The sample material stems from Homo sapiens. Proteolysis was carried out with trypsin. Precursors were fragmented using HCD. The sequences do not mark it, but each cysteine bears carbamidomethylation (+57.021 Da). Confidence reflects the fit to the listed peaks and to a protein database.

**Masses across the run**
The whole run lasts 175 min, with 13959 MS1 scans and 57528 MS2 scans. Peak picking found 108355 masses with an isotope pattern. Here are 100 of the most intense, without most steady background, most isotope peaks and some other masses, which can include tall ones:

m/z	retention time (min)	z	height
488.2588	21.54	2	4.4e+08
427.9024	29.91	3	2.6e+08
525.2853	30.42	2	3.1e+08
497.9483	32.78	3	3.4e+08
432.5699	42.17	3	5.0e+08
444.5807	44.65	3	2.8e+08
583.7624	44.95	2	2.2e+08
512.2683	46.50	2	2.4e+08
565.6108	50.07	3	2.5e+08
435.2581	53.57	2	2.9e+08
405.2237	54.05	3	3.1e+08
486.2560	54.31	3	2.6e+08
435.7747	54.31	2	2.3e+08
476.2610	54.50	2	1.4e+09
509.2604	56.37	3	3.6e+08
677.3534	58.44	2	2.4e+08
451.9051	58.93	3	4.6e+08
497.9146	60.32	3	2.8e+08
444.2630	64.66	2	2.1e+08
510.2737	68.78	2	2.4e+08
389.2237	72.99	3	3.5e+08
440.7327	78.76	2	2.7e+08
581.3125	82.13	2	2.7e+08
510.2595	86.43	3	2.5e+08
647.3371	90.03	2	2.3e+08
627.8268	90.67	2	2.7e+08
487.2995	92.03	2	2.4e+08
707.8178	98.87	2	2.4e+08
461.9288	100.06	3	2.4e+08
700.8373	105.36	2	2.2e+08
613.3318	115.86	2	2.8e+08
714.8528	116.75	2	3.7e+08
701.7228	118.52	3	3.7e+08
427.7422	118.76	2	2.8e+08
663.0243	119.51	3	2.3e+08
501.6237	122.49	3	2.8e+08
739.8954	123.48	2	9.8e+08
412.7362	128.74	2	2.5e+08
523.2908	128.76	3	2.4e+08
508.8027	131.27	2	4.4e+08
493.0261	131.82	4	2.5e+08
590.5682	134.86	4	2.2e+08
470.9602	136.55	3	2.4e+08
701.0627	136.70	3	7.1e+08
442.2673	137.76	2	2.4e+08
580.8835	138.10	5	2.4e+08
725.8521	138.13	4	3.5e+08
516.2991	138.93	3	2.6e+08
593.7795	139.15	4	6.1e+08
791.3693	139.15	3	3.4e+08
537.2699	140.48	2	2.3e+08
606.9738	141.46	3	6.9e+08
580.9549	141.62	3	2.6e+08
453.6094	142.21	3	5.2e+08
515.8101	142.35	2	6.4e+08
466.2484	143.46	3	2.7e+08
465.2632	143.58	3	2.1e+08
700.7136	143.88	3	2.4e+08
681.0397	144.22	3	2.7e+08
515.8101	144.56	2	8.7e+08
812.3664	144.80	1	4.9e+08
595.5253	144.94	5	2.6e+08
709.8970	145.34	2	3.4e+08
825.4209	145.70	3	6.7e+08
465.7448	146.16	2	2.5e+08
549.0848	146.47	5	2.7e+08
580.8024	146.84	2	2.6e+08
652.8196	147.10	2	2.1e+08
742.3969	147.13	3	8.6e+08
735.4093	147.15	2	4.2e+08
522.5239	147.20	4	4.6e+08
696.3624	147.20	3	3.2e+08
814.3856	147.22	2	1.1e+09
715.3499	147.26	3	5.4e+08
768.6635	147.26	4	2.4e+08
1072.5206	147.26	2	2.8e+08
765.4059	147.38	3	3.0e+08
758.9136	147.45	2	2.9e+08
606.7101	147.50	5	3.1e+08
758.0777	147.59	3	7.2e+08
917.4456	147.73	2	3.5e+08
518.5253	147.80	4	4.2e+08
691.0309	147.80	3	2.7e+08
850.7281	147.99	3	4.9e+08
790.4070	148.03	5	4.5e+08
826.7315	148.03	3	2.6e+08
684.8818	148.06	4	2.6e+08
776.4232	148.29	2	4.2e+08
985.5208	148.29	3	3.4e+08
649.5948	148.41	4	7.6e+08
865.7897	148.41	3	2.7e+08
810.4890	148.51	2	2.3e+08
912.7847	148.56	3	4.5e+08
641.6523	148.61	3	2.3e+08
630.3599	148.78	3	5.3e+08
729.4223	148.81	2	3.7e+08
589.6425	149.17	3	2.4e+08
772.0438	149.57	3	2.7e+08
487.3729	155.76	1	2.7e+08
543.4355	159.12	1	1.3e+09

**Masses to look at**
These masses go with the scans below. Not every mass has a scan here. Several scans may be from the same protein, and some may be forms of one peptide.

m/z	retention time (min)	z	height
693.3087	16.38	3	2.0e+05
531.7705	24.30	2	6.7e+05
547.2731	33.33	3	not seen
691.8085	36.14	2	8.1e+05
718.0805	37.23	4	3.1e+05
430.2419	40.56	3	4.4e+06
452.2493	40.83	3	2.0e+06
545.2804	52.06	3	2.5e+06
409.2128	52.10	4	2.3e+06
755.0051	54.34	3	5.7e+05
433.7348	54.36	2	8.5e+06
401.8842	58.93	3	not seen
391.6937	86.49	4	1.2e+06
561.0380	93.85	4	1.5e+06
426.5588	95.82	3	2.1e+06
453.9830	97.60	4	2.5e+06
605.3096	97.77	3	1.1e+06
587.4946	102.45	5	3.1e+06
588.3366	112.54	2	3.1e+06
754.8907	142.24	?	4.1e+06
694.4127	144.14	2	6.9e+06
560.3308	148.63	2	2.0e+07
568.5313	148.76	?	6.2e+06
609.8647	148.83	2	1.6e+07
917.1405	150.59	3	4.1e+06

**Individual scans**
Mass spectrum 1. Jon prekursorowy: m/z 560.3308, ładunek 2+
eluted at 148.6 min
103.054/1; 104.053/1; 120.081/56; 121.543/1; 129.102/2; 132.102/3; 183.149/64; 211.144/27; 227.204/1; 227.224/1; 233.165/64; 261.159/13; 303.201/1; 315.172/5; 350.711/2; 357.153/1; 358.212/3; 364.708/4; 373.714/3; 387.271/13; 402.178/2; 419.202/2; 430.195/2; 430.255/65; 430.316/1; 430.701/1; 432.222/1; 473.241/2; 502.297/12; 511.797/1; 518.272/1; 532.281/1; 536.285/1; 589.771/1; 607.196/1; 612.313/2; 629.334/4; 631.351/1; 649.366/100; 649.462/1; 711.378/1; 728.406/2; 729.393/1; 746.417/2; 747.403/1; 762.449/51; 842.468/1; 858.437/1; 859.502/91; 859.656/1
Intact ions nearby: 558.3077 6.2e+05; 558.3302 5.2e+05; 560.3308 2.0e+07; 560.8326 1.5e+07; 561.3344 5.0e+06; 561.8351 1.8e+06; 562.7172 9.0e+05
Proposed peptide: FLPLFDRVL [99%]
Protein: 10 kDa heat shock protein, mitochondrial (HSPE1, P61604)
Assignments:
132.102 → y1
387.271 → y3
502.297 → y4
649.366 → y5
762.449 → y6
859.502 → y7
430.255 → y7^2
261.159 → b2
358.212 → b3
631.351 → y5-H2O
842.468 → y7-NH3
233.165 → a2
183.149 → internal LP-CO
211.144 → internal LP
419.202 → internal FDR
473.241 → internal PLFD
518.272 → internal FDRV
728.406 → internal PLFDRV
120.081 → imm. F

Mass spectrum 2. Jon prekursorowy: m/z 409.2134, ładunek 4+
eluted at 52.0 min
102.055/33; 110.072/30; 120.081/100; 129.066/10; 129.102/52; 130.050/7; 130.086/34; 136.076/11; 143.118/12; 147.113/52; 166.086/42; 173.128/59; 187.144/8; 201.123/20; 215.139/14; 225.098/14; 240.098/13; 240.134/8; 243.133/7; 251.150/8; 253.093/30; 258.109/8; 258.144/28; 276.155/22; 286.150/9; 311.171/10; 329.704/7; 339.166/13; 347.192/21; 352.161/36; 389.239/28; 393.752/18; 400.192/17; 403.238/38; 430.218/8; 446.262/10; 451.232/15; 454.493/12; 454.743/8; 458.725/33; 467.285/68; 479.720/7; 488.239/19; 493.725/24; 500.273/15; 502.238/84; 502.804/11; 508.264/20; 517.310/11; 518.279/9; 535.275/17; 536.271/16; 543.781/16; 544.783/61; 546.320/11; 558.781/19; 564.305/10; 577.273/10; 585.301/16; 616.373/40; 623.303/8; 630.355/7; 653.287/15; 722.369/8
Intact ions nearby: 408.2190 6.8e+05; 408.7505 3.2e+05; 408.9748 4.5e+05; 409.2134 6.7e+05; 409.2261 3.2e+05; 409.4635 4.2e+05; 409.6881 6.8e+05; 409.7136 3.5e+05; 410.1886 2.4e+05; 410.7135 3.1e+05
Proposed peptide: RENFERGNLELEK [99%]
Protein: Intersectin-1 (ITSN1, Q15811)
Assignments:
147.113 → y1
276.155 → y2
389.239 → y3
518.279 → y4
286.150 → b2
400.192 → b3
502.238 → b8^2
558.781 → b9^2
623.303 → b10^2
129.102 → y1-H2O
130.086 → y1-NH3
258.144 → y2-H2O
500.273 → y4-H2O
493.725 → b8-NH3^2
102.055 → imm. E
120.081 → imm. F

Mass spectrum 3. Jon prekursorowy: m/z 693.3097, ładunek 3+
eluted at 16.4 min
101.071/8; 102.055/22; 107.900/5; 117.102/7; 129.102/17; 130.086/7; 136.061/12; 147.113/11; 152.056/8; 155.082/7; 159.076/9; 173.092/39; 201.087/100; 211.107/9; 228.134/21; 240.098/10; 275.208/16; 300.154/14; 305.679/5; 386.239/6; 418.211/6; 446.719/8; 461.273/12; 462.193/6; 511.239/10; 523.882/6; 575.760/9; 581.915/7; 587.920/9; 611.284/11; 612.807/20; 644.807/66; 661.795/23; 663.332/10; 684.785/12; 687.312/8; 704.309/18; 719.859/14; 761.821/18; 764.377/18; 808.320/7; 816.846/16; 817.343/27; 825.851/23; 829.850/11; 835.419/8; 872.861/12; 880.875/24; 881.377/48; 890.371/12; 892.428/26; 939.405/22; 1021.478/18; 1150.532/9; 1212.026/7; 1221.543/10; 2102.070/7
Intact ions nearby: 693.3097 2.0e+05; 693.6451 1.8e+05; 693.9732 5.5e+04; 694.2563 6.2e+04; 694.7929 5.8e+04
Proposed peptide: AEVQQDGEAEEGATSDGEKK [99%]
Protein: A-kinase anchor protein 12 (AKAP12, Q02952)
Assignments:
147.113 → y1
275.208 → y2
461.273 → y4
663.332 → y6
764.377 → y7
835.419 → y8
418.211 → y8^2
892.428 → y9
446.719 → y9^2
1021.478 → y10
511.239 → y10^2
1150.532 → y11
575.760 → y11^2
1221.543 → y12
611.284 → y12^2
704.309 → y14^2
761.821 → y15^2
825.851 → y16^2
939.405 → y18^2
201.087 → b2
300.154 → b3
129.102 → y1-H2O
130.086 → y1-NH3
386.239 → y3-H2O
816.846 → y16-H2O^2
817.343 → y16-NH3^2
880.875 → y17-H2O^2
881.377 → y17-NH3^2
173.092 → a2
687.312 → precursor-H2O^3
228.134 → internal VQ
101.071 → imm. Q
102.055 → imm. E

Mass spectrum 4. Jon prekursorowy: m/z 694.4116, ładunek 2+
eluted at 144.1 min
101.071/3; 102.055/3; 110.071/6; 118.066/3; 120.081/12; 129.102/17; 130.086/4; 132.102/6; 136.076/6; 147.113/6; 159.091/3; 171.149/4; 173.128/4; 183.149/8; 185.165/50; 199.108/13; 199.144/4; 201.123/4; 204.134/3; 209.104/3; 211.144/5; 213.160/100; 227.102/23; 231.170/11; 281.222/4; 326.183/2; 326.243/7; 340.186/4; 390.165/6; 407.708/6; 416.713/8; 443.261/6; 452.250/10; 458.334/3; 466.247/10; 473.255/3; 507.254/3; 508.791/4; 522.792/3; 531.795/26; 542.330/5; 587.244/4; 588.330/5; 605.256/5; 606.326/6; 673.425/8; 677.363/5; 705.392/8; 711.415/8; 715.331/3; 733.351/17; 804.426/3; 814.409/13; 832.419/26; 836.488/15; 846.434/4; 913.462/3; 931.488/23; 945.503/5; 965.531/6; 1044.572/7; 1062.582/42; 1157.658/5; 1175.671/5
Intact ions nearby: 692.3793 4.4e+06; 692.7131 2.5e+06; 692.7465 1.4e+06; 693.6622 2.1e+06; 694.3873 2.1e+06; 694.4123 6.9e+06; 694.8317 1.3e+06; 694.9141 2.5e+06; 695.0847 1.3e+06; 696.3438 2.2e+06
Proposed peptide: VLLPEYGGTKVVL [99%]
Protein: 10 kDa heat shock protein, mitochondrial (HSPE1, P61604)
Assignments:
132.102 → y1
231.170 → y2
458.334 → y4
673.425 → y7
836.488 → y8
965.531 → y9
1062.582 → y10
531.795 → y10^2
1175.671 → y11
213.160 → b2
326.243 → b3
1157.658 → b11
1044.572 → y10-H2O
522.792 → y10-H2O^2
185.165 → a2
171.149 → internal VV-CO
183.149 → internal LP-CO
199.108 → internal PE-CO
199.144 → internal VV
211.144 → internal LP
227.102 → internal PE
340.186 → internal LPE
390.165 → internal PEY
605.256 → internal PEYGGT
102.055 → imm. E
136.076 → imm. Y

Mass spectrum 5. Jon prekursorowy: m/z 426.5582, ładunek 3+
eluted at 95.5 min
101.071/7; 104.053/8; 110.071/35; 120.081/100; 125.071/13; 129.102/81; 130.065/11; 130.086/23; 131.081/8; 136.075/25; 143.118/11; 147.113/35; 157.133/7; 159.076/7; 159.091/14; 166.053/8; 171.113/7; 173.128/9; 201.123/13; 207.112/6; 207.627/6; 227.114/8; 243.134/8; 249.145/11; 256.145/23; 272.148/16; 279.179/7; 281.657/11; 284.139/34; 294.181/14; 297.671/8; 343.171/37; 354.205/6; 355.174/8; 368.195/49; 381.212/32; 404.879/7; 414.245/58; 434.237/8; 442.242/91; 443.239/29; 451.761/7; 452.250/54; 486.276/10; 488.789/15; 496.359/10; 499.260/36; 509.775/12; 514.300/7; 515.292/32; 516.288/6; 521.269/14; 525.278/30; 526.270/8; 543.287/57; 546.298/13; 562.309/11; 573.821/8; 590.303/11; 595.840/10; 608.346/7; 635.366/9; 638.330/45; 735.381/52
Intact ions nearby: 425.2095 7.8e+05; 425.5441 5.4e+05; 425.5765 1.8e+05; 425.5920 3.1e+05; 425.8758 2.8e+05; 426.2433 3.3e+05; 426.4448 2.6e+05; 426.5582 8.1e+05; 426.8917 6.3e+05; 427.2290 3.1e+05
Proposed peptide: REGVTPWASFK [99%]
Protein: A-kinase anchor protein 12 (AKAP12, Q02952)
Assignments:
147.113 → y1
294.181 → y2
381.212 → y3
452.250 → y4
638.330 → y5
735.381 → y6
368.195 → y6^2
343.171 → b3
442.242 → b4
543.287 → b5
272.148 → b5^2
129.102 → y1-H2O
130.086 → y1-NH3
434.237 → y4-H2O
525.278 → b5-H2O
414.245 → a4
515.292 → a5
131.081 → internal AS-CO
159.076 → internal AS
173.128 → internal VT-CO
201.123 → internal VT
256.145 → internal PW-CO
284.139 → internal PW
355.174 → internal PWA
120.081 → imm. F
159.091 → imm. W

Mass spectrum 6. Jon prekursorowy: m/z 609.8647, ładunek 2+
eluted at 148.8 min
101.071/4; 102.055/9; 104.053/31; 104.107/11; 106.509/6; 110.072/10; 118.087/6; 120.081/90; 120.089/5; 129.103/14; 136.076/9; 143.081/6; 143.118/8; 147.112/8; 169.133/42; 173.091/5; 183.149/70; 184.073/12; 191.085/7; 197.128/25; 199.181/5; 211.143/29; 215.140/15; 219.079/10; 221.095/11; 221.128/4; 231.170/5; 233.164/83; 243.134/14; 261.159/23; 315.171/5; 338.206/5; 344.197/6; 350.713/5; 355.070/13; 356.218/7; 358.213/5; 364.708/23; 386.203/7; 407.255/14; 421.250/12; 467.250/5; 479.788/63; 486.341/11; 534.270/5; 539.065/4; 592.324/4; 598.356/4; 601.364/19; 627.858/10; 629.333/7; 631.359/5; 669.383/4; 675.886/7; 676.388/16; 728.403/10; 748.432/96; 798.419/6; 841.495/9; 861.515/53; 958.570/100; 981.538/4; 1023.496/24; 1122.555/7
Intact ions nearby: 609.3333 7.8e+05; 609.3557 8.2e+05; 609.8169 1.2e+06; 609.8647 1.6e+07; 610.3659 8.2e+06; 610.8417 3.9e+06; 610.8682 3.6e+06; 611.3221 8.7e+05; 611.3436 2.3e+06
Compared with scan 1, this peptide measures about 99.07 Da heavier. Recurring here: scan 1's b2 and b3. Shifted by that mass: scan 1's y1 to 231.170 (y2 here), y3 to 486.341 (y4 here), y4 to 601.364 (y5 here), y5 to 748.432 (y6 here), y6 to 861.515 (y7 here).
Proposed peptide: FLPLFDRVLV [99%]
Protein: 10 kDa heat shock protein, mitochondrial (HSPE1, P61604)
Assignments:
118.087 → y1
231.170 → y2
486.341 → y4
601.364 → y5
748.432 → y6
861.515 → y7
958.570 → y8
479.788 → y8^2
261.159 → b2
358.213 → b3
233.164 → a2
183.149 → internal LP-CO
211.143 → internal LP
728.403 → internal PLFDRV
120.081 → imm. F

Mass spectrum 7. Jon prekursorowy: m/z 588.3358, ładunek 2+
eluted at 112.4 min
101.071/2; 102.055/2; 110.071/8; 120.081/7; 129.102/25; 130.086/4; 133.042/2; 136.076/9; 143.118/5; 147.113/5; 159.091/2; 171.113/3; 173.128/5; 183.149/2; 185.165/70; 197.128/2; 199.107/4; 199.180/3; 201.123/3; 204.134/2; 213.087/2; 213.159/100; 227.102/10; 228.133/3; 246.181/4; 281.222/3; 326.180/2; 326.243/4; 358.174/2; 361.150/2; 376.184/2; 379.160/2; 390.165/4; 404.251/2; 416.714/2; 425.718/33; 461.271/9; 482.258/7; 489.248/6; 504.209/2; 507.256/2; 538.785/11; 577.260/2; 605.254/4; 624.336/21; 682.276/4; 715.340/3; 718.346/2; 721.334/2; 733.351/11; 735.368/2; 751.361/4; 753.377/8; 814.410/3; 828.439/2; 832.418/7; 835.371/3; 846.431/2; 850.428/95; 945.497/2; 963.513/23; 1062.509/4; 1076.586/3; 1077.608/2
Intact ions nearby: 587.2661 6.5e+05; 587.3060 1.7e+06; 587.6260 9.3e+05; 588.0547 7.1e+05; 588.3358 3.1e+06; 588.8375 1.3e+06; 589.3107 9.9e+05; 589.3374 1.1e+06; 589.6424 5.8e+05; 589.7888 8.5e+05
Compared with scan 4, the neutral mass is about 212.15 Da lighter. Recurring here: scan 4's b2 and b3. Shifted by that mass: that scan's y4 to 246.181 (y2 here), y7 to 461.271 (y5 here), y8 to 624.336 (y6 here), y9 to 753.377 (y7 here), y10 to 850.428 (y8 here).
Proposed peptide: VLLPEYGGTKV [99%]
Protein: 10 kDa heat shock protein, mitochondrial (HSPE1, P61604)
Assignments:
246.181 → y2
404.251 → y4
461.271 → y5
624.336 → y6
753.377 → y7
850.428 → y8
425.718 → y8^2
963.513 → y9
482.258 → y9^2
213.159 → b2
326.243 → b3
735.368 → y7-H2O
832.418 → y8-H2O
416.714 → y8-H2O^2
945.497 → y9-H2O
185.165 → a2
199.107 → internal PE-CO
227.102 → internal PE
379.160 → internal YGGT
390.165 → internal PEY
504.209 → internal PEYGG
605.254 → internal PEYGGT
102.055 → imm. E
136.076 → imm. Y

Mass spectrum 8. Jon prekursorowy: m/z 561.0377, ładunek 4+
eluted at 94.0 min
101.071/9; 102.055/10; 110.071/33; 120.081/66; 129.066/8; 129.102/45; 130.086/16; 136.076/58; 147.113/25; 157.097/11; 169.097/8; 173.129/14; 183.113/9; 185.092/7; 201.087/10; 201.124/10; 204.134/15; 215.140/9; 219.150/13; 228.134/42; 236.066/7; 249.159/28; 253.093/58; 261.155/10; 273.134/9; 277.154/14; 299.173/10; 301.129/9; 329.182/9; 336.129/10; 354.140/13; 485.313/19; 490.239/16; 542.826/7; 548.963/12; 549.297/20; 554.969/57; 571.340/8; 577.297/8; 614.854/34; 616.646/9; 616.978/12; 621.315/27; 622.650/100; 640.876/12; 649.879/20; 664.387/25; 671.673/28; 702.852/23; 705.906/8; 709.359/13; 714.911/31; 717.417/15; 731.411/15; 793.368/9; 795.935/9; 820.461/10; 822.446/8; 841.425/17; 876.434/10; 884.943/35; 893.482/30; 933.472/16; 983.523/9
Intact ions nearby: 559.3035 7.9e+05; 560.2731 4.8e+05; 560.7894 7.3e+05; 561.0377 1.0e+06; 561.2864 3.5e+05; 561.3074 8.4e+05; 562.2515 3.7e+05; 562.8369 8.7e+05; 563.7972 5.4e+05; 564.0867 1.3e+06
Proposed peptide: AGVFPSNYVRLKDSEGSGTAGK picked at isotope +1 [90%]
Protein: Intersectin-1 (ITSN1, Q15811)
Assignments:
147.113 → y1
204.134 → y2
577.297 → y7
793.368 → y9
841.425 → y16^2
884.943 → y17^2
933.472 → y18^2
622.650 → y18^3
671.673 → y19^3
129.066 → b2
228.134 → b3
129.102 → y1-H2O
130.086 → y1-NH3
876.434 → y17-NH3^2
101.071 → a2
102.055 → imm. E
120.081 → imm. F
136.076 → imm. Y

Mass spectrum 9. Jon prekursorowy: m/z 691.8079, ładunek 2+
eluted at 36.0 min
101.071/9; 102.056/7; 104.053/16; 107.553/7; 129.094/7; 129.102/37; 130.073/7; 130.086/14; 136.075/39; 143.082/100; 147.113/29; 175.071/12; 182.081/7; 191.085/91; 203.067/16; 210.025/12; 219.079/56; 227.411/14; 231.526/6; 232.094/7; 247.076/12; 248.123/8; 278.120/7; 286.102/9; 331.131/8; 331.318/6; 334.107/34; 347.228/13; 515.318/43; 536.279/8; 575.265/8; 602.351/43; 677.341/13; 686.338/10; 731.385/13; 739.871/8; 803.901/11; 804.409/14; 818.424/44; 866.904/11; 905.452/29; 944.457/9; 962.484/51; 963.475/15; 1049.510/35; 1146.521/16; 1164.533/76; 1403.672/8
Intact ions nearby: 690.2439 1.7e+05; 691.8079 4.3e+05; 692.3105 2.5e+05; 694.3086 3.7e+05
Proposed peptide: SMDSGSSESPASLK [99%]
Protein: Intersectin-1 (ITSN1, Q15811)
Assignments:
147.113 → y1
347.228 → y3
515.318 → y5
602.351 → y6
731.385 → y7
818.424 → y8
905.452 → y9
962.484 → y10
1049.510 → y11
1164.533 → y12
219.079 → b2
334.107 → b3
129.102 → y1-H2O
130.086 → y1-NH3
944.457 → y10-H2O
1146.521 → y12-H2O
191.085 → a2
175.071 → internal SS
203.067 → internal DS
232.094 → internal SGS
247.076 → internal MD
102.056 → imm. E
104.053 → imm. M

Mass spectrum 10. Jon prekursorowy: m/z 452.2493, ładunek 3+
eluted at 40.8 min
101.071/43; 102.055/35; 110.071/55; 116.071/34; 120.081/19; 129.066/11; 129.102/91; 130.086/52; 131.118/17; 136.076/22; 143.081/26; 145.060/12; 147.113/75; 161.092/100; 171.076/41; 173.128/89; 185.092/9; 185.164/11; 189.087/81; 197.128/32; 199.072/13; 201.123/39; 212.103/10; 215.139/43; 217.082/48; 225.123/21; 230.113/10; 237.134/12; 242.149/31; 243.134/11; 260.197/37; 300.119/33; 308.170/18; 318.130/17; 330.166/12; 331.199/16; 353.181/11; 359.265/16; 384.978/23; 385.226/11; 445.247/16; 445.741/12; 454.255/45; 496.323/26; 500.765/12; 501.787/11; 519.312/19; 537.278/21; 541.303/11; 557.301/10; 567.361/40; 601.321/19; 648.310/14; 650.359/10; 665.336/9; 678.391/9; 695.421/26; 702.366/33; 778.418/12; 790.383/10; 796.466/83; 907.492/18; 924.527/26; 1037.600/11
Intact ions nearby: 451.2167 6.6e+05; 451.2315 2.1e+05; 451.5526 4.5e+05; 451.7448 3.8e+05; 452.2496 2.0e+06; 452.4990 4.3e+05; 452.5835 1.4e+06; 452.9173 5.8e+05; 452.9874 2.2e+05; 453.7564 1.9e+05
Proposed peptide: TSELQTQAHVIK [99%]
Protein: A-kinase anchor protein 12 (AKAP12, Q02952)
Assignments:
147.113 → y1
260.197 → y2
359.265 → y3
496.323 → y4
567.361 → y5
695.421 → y6
796.466 → y7
924.527 → y8
1037.600 → y9
519.312 → y9^2
189.087 → b2
318.130 → b3
129.102 → y1-H2O
130.086 → y1-NH3
678.391 → y6-NH3
907.492 → y8-NH3
454.255 → y8-NH3^2
171.076 → b2-H2O
300.119 → b3-H2O
161.092 → a2
199.072 → internal SE-H2O
212.103 → internal QT-H2O
215.139 → internal EL-CO
217.082 → internal SE
225.123 → internal EL-H2O
230.113 → internal QT
237.134 → internal HV
242.149 → internal LQ
243.134 → internal EL
308.170 → internal AHV
330.166 → internal SEL
101.071 → imm. Q
102.055 → imm. E
110.071 → imm. H

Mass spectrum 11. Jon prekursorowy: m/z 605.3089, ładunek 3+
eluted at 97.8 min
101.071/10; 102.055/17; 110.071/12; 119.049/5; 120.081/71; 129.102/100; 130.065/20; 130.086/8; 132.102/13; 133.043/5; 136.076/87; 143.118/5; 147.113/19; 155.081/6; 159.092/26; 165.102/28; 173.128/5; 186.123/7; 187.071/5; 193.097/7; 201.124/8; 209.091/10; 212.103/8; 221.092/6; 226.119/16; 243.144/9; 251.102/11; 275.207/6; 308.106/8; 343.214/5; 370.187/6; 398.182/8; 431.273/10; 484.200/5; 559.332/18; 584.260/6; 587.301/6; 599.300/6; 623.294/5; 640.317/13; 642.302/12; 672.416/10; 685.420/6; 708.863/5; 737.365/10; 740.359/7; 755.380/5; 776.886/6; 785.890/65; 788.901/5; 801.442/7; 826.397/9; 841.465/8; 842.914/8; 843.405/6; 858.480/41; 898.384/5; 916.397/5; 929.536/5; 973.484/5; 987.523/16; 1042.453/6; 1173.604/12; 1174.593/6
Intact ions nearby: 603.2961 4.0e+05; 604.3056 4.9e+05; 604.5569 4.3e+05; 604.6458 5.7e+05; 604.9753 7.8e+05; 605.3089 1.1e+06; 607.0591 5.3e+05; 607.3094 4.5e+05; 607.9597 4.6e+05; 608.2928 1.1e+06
Proposed peptide: KNPGGWWEGELQARGK picked at isotope +1 [99%]
Protein: Intersectin-1 (ITSN1, Q15811)
Assignments:
147.113 → y1
431.273 → y4
559.332 → y5
672.416 → y6
858.480 → y8
987.523 → y9
1173.604 → y10
587.301 → y10^2
708.863 → y12^2
737.365 → y13^2
785.890 → y14^2
842.914 → y15^2
243.144 → b2
640.317 → b6
826.397 → b7
129.102 → y1-H2O
130.086 → y1-NH3
186.123 → y2-H2O
776.886 → y14-H2O^2
226.119 → b2-NH3
623.294 → b6-NH3
599.300 → precursor-NH3^3
212.103 → internal PGG
398.182 → internal PGGW
584.260 → internal PGGWW
101.071 → imm. Q
102.055 → imm. E
159.092 → imm. W

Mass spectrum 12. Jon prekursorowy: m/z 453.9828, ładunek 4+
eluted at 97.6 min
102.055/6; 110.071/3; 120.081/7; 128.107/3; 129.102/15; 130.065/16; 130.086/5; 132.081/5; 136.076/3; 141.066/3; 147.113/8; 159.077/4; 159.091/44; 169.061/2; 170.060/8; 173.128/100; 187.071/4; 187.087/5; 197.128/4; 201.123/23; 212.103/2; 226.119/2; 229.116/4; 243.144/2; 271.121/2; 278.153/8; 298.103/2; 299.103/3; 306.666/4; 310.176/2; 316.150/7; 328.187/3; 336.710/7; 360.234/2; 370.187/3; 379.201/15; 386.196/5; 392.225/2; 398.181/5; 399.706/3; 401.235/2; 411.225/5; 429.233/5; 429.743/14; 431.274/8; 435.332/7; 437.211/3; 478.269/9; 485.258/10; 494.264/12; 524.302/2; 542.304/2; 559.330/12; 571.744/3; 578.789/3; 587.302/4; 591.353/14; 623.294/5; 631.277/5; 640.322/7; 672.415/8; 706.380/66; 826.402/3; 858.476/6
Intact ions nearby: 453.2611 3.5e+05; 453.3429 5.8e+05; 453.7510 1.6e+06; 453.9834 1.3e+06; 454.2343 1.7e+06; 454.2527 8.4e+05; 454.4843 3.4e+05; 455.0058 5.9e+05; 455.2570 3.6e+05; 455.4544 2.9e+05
Proposed peptide: KNPGGWWEGELQARGK [99%]
Protein: Intersectin-1 (ITSN1, Q15811)
Assignments:
147.113 → y1
360.234 → y3
431.274 → y4
559.330 → y5
672.415 → y6
336.710 → y6^2
401.235 → y7^2
858.476 → y8
429.743 → y8^2
494.264 → y9^2
587.302 → y10^2
243.144 → b2
640.322 → b6
826.402 → b7
129.102 → y1-H2O
130.086 → y1-NH3
542.304 → y5-NH3
392.225 → y7-H2O^2
485.258 → y9-H2O^2
578.789 → y10-NH3^2
226.119 → b2-NH3
437.211 → b5-NH3
623.294 → b6-NH3
212.103 → internal PGG
398.181 → internal PGGW
102.055 → imm. E
159.091 → imm. W
Likely interfering peptide: SLDLVTMK, charge 2, m/z 453.75; its peaks: b2 201.123, y2 278.153, b3 316.150, y3 379.201, b4 429.233, y4 478.269, y5 591.353, y6 706.380

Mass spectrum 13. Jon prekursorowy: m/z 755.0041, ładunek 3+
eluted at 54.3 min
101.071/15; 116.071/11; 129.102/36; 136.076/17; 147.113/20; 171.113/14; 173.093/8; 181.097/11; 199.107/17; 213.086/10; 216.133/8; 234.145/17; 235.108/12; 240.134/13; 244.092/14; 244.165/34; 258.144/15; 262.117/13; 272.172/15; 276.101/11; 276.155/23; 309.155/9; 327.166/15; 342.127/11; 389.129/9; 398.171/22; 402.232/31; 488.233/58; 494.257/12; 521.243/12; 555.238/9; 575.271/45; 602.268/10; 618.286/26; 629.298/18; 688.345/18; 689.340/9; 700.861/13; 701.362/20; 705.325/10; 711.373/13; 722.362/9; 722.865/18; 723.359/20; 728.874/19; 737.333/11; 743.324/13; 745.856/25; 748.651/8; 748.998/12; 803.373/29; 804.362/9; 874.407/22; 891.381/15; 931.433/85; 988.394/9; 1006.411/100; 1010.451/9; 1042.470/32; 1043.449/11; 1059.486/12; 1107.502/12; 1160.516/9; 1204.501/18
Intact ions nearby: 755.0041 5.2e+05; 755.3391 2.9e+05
Proposed peptide: KETCVSGEDPTQGADLSPDEK [99%]
Protein: A-kinase anchor protein 12 (AKAP12, Q02952)
Assignments:
147.113 → y1
276.155 → y2
488.233 → y4
575.271 → y5
688.345 → y6
803.373 → y7
874.407 → y8
931.433 → y9
1059.486 → y10
1160.516 → y11
629.298 → y12^2
258.144 → b2
618.286 → b5
705.325 → b6
891.381 → b8
1006.411 → b9
1204.501 → b11
129.102 → y1-H2O
1042.470 → y10-NH3
521.243 → y10-H2O^2
240.134 → b2-H2O
988.394 → b9-H2O
748.998 → precursor-H2O^3
171.113 → internal PT-CO
181.097 → internal PT-H2O
199.107 → internal PT
213.086 → internal DP
244.092 → internal GAD
309.155 → internal PTQ-H2O
327.166 → internal PTQ
342.127 → internal EDP
389.129 → internal SGED
101.071 → imm. Q

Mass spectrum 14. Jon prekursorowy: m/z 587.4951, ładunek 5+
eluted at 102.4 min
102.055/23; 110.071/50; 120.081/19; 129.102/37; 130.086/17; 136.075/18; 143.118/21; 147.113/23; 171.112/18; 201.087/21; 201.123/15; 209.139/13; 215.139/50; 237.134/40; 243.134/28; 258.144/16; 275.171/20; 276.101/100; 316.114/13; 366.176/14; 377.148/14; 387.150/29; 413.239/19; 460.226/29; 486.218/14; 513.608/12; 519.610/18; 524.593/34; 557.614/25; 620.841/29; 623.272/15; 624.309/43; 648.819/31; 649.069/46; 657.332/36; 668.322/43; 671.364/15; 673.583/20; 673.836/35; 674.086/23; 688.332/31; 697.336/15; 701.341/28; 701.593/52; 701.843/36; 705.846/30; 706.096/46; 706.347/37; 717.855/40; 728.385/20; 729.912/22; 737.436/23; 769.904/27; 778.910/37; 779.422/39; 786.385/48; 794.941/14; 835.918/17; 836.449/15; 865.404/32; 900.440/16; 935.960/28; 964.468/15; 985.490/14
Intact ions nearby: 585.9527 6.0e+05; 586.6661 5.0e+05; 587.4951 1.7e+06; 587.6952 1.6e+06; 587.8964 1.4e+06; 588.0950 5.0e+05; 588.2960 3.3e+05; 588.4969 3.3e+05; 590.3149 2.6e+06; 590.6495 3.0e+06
Proposed peptide: IEVHQEEVVAEVHVSTVEERTEEQK [99%]
Protein: A-kinase anchor protein 12 (AKAP12, Q02952)
Assignments:
147.113 → y1
275.171 → y2
460.226 → y7^2
668.322 → y11^2
717.855 → y12^2
786.385 → y13^2
524.593 → y13^3
835.918 → y14^2
557.614 → y14^3
900.440 → y15^2
935.960 → y16^2
624.309 → y16^3
985.490 → y17^2
657.332 → y17^3
243.134 → b2
865.404 → b7
964.468 → b8
129.102 → y1-H2O
130.086 → y1-NH3
258.144 → y2-NH3
215.139 → a2
366.176 → internal EVH
387.150 → internal QEE
486.218 → internal QEEV
102.055 → imm. E
110.071 → imm. H

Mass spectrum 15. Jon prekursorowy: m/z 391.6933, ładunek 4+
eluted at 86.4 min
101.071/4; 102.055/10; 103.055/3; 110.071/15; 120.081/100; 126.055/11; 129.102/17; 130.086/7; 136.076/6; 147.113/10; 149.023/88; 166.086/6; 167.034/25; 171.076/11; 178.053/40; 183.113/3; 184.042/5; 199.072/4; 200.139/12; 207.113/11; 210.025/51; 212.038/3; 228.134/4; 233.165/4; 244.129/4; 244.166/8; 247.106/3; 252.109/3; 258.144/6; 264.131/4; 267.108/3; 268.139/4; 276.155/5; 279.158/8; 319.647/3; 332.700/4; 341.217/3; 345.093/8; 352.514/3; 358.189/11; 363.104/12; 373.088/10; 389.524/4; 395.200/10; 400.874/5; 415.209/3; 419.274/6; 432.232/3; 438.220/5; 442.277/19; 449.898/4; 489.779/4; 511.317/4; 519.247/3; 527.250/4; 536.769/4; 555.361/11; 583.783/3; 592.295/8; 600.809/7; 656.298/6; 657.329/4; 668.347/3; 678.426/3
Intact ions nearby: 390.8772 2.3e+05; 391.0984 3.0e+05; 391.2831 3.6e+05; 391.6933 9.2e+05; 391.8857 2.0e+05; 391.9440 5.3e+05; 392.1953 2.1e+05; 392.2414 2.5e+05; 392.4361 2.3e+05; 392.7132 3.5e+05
Proposed peptide: ESFQRFLENHEK [99%]
Protein: Pre-mRNA-processing factor 40 homolog A (PRPF40A, O75400)
Assignments:
147.113 → y1
276.155 → y2
207.113 → y3^2
527.250 → y4
264.131 → y4^2
656.298 → y5
358.189 → y8^3
600.809 → y9^2
400.874 → y9^3
449.898 → y10^3
129.102 → y1-H2O
130.086 → y1-NH3
258.144 → y2-H2O
395.200 → y3-H2O
319.647 → y5-H2O^2
592.295 → y9-NH3^2
199.072 → b2-H2O
102.055 → a1
432.232 → internal FQR
101.071 → imm. Q
110.071 → imm. H
120.081 → imm. F

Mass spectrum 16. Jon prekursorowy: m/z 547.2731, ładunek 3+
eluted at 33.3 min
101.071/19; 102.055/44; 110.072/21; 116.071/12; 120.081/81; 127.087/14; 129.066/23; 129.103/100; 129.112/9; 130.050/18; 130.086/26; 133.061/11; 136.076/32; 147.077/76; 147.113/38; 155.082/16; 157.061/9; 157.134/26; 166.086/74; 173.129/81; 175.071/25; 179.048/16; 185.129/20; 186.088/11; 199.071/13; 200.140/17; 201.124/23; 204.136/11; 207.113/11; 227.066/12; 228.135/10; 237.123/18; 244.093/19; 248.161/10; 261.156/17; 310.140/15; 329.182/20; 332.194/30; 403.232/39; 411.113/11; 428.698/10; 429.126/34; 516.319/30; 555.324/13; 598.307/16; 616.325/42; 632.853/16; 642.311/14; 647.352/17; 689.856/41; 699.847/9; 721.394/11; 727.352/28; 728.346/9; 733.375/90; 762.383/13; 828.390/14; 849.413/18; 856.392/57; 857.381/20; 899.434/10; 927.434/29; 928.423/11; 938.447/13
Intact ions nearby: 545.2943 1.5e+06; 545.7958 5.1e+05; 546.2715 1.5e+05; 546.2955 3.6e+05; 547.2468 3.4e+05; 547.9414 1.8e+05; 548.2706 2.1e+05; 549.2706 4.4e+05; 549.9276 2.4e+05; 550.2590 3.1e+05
Proposed peptide: SSSFSRSGPGSQLNTK [90%]
Protein: Intersectin-1 (ITSN1, Q15811)
Assignments:
147.113 → y1
248.161 → y2
616.325 → y12^2
689.856 → y13^2
733.375 → y14^2
175.071 → b2
129.103 → y1-H2O
130.086 → y1-NH3
116.071 → y2-NH3^2
157.061 → b2-H2O
244.093 → b3-H2O
147.077 → a2
329.182 → internal SQL
101.071 → imm. Q
120.081 → imm. F
Likely interfering peptide: EDSDMLAAGGK, charge 2, m/z 547.25; its peaks: y2 204.136, y3 261.156, y4 332.194, y5 403.232, y7 647.352, y8 762.383, y9 849.413

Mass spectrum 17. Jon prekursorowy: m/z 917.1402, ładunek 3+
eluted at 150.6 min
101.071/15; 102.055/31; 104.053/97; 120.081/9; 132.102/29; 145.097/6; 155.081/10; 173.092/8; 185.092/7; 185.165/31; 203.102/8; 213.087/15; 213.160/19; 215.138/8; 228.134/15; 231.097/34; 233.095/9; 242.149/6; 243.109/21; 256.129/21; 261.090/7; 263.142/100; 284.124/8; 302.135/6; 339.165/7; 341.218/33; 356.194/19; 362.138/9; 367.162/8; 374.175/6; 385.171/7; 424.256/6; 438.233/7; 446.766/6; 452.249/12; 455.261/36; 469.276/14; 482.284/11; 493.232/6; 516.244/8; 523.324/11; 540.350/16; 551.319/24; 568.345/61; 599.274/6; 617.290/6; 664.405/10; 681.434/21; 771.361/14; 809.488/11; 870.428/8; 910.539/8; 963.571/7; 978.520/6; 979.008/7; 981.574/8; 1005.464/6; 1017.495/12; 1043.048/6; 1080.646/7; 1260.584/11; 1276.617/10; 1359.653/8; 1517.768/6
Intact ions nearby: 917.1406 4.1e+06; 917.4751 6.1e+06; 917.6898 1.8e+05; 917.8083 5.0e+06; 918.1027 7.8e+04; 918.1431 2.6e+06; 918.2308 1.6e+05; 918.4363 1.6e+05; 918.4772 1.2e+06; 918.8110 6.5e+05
Proposed peptide: LVQNIIQTAVDQFVRTEETATEML [99%]
Protein: A-kinase anchor protein 12 (AKAP12, Q02952)
Assignments:
132.102 → y1
263.142 → y2
493.232 → y4
213.160 → b2
341.218 → b3
455.261 → b4
568.345 → b5
681.434 → b6
809.488 → b7
910.539 → b8
981.574 → b9
1080.646 → b10
1043.048 → b18^2
374.175 → y3-H2O
438.233 → b4-NH3
551.319 → b5-NH3
664.405 → b6-NH3
963.571 → b9-H2O
185.165 → a2
540.350 → a5
145.097 → internal TA-CO
155.081 → internal TA-H2O
173.092 → internal TA
203.102 → internal TE-CO
213.087 → internal TE-H2O
228.134 → internal VQ
231.097 → internal TE
233.095 → internal EM-CO
242.149 → internal IQ
243.109 → internal QN
261.090 → internal EM
284.124 → internal ETA-H2O
302.135 → internal ETA
356.194 → internal QNI
362.138 → internal TEM
469.276 → internal QNII
516.244 → internal RTEE
101.071 → imm. Q
102.055 → imm. E
104.053 → imm. M
120.081 → imm. F

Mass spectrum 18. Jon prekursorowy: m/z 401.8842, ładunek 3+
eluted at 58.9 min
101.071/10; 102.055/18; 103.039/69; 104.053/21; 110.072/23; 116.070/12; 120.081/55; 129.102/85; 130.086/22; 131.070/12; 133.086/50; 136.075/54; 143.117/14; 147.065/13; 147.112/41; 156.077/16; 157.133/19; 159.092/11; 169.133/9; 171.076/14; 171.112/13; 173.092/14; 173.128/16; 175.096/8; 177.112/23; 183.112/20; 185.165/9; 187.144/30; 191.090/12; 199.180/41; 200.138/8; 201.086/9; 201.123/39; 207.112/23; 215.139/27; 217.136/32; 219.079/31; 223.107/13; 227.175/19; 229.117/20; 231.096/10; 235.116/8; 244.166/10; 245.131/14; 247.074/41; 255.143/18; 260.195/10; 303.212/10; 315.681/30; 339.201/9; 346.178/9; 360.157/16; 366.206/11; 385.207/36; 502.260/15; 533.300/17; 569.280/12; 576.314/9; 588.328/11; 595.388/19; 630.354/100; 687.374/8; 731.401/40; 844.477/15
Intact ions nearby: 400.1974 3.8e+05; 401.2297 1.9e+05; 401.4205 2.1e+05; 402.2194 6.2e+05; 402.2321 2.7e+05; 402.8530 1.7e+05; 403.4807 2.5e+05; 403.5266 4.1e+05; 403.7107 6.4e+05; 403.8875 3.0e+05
Proposed peptide: LDMLTPTERK [99%]
Protein: Intersectin-1 (ITSN1, Q15811)
Assignments:
147.112 → y1
303.212 → y2
533.300 → y4
630.354 → y5
315.681 → y5^2
731.401 → y6
366.206 → y6^2
844.477 → y7
229.117 → b2
360.157 → b3
129.102 → y1-H2O
130.086 → y1-NH3
201.123 → a2
346.178 → internal MLT
102.055 → imm. E
104.053 → imm. M

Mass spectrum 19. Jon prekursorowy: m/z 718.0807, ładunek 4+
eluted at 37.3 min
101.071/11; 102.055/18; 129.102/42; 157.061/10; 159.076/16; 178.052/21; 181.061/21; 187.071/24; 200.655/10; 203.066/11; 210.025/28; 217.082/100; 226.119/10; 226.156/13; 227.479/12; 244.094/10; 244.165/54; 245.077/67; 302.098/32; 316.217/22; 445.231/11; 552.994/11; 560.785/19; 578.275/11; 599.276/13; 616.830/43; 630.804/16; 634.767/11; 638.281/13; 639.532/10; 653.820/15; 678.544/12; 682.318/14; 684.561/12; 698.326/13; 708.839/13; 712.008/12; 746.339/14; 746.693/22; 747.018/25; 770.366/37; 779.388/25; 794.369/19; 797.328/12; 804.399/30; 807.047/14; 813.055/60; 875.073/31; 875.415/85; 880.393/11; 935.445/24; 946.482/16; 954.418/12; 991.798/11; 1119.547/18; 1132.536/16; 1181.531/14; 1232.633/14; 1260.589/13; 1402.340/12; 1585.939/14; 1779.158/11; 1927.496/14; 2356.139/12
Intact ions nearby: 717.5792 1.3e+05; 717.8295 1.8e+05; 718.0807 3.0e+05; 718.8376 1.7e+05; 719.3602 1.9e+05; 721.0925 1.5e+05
Proposed peptide: DEGEGAAGAGDHKDPSLGAGEAASKESEPK picked at isotope +2 [90%]
Protein: A-kinase anchor protein 12 (AKAP12, Q02952)
Assignments:
244.165 → y2
804.399 → y7
946.482 → y9
1132.536 → y11
1260.589 → y13
630.804 → y13^2
779.388 → y16^2
1119.547 → y23^2
746.693 → y23^3
770.366 → y24^3
813.055 → y26^3
875.073 → y28^3
245.077 → b2
302.098 → b3
129.102 → y1-H2O
226.156 → y2-H2O
217.082 → a2
244.094 → internal GEG
102.055 → imm. E
875.415 → y28^3 isotope

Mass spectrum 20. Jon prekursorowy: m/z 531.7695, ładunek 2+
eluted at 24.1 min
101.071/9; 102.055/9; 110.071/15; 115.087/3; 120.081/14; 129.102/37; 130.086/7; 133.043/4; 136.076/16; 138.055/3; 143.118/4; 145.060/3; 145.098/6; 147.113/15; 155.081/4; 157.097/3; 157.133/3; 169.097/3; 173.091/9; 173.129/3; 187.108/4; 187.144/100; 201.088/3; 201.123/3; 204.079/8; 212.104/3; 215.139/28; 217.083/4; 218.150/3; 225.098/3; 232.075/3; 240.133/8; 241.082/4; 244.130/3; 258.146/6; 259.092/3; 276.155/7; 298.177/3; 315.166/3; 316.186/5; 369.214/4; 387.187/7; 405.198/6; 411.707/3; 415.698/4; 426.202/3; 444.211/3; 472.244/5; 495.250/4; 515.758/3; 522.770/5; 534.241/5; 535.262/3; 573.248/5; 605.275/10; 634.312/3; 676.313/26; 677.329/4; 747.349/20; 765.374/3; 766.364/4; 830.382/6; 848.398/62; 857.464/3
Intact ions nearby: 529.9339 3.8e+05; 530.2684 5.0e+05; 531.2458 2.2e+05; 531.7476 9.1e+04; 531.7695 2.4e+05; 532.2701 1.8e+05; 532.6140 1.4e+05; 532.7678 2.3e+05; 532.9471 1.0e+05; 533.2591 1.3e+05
Proposed peptide: TLTAAAEEEK [99%]
Protein: A-kinase anchor protein 12 (AKAP12, Q02952)
Assignments:
147.113 → y1
276.155 → y2
405.198 → y3
534.241 → y4
605.275 → y5
676.313 → y6
747.349 → y7
848.398 → y8
215.139 → b2
316.186 → b3
129.102 → y1-H2O
130.086 → y1-NH3
258.146 → y2-H2O
387.187 → y3-H2O
830.382 → y8-H2O
415.698 → y8-H2O^2
472.244 → y9-H2O^2
298.177 → b3-H2O
369.214 → b4-H2O
187.144 → a2
145.098 → internal TA-CO
155.081 → internal TA-H2O
173.091 → internal TA
201.088 → internal AE
241.082 → internal EE-H2O
244.130 → internal TAA
259.092 → internal EE
315.166 → internal TAAA
102.055 → imm. E

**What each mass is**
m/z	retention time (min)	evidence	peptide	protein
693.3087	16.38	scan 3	AEVQQDGEAEEGATSDGEKK	AKAP12
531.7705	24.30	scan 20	TLTAAAEEEK	AKAP12
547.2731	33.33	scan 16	SSSFSRSGPGSQLNTK	ITSN1
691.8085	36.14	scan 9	SMDSGSSESPASLK	ITSN1
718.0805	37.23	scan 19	DEGEGAAGAGDHKDPSLGAGEAASKESEPK picked at isotope +2	AKAP12
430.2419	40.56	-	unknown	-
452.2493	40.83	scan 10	TSELQTQAHVIK	AKAP12
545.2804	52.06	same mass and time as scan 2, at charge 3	RENFERGNLELEK	ITSN1
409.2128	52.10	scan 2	RENFERGNLELEK	ITSN1
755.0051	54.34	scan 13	KETCVSGEDPTQGADLSPDEK	AKAP12
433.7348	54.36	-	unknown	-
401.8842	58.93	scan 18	LDMLTPTERK	ITSN1
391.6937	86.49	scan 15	ESFQRFLENHEK	PRPF40A
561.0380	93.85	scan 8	AGVFPSNYVRLKDSEGSGTAGK picked at isotope +1	ITSN1
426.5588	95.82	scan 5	REGVTPWASFK	AKAP12
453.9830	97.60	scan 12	KNPGGWWEGELQARGK	ITSN1
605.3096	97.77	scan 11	KNPGGWWEGELQARGK picked at isotope +1	ITSN1
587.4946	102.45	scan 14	IEVHQEEVVAEVHVSTVEERTEEQK	AKAP12
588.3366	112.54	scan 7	VLLPEYGGTKV	HSPE1
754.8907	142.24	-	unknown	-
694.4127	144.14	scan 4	VLLPEYGGTKVVL	HSPE1
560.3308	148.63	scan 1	FLPLFDRVL	HSPE1
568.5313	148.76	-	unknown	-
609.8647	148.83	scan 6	FLPLFDRVLV	HSPE1
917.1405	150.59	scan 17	LVQNIIQTAVDQFVRTEETATEML	AKAP12

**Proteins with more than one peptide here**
- Scans 1, 4, 6 and 7: 4 peptides of 10 kDa heat shock protein, mitochondrial (HSPE1, P61604). These scans cover residues 9-18 and 71-83 of its 102 residues.
- Scans 2, 8, 9, 11, 12, 16 and 18: 6 peptides of Intersectin-1 (ITSN1, Q15811). These scans cover residues 182-197, 355-367, 978-991, 1047-1068, 1106-1121 and 1228-1237 of its 1721 residues.
- Scans 3, 5, 10, 13, 14, 17, 19 and 20: 8 peptides of A-kinase anchor protein 12 (AKAP12, Q02952). These scans cover residues 204-233, 408-432, 467-487, 584-614, 1420-1429 and 1549-1584 of its 1782 residues.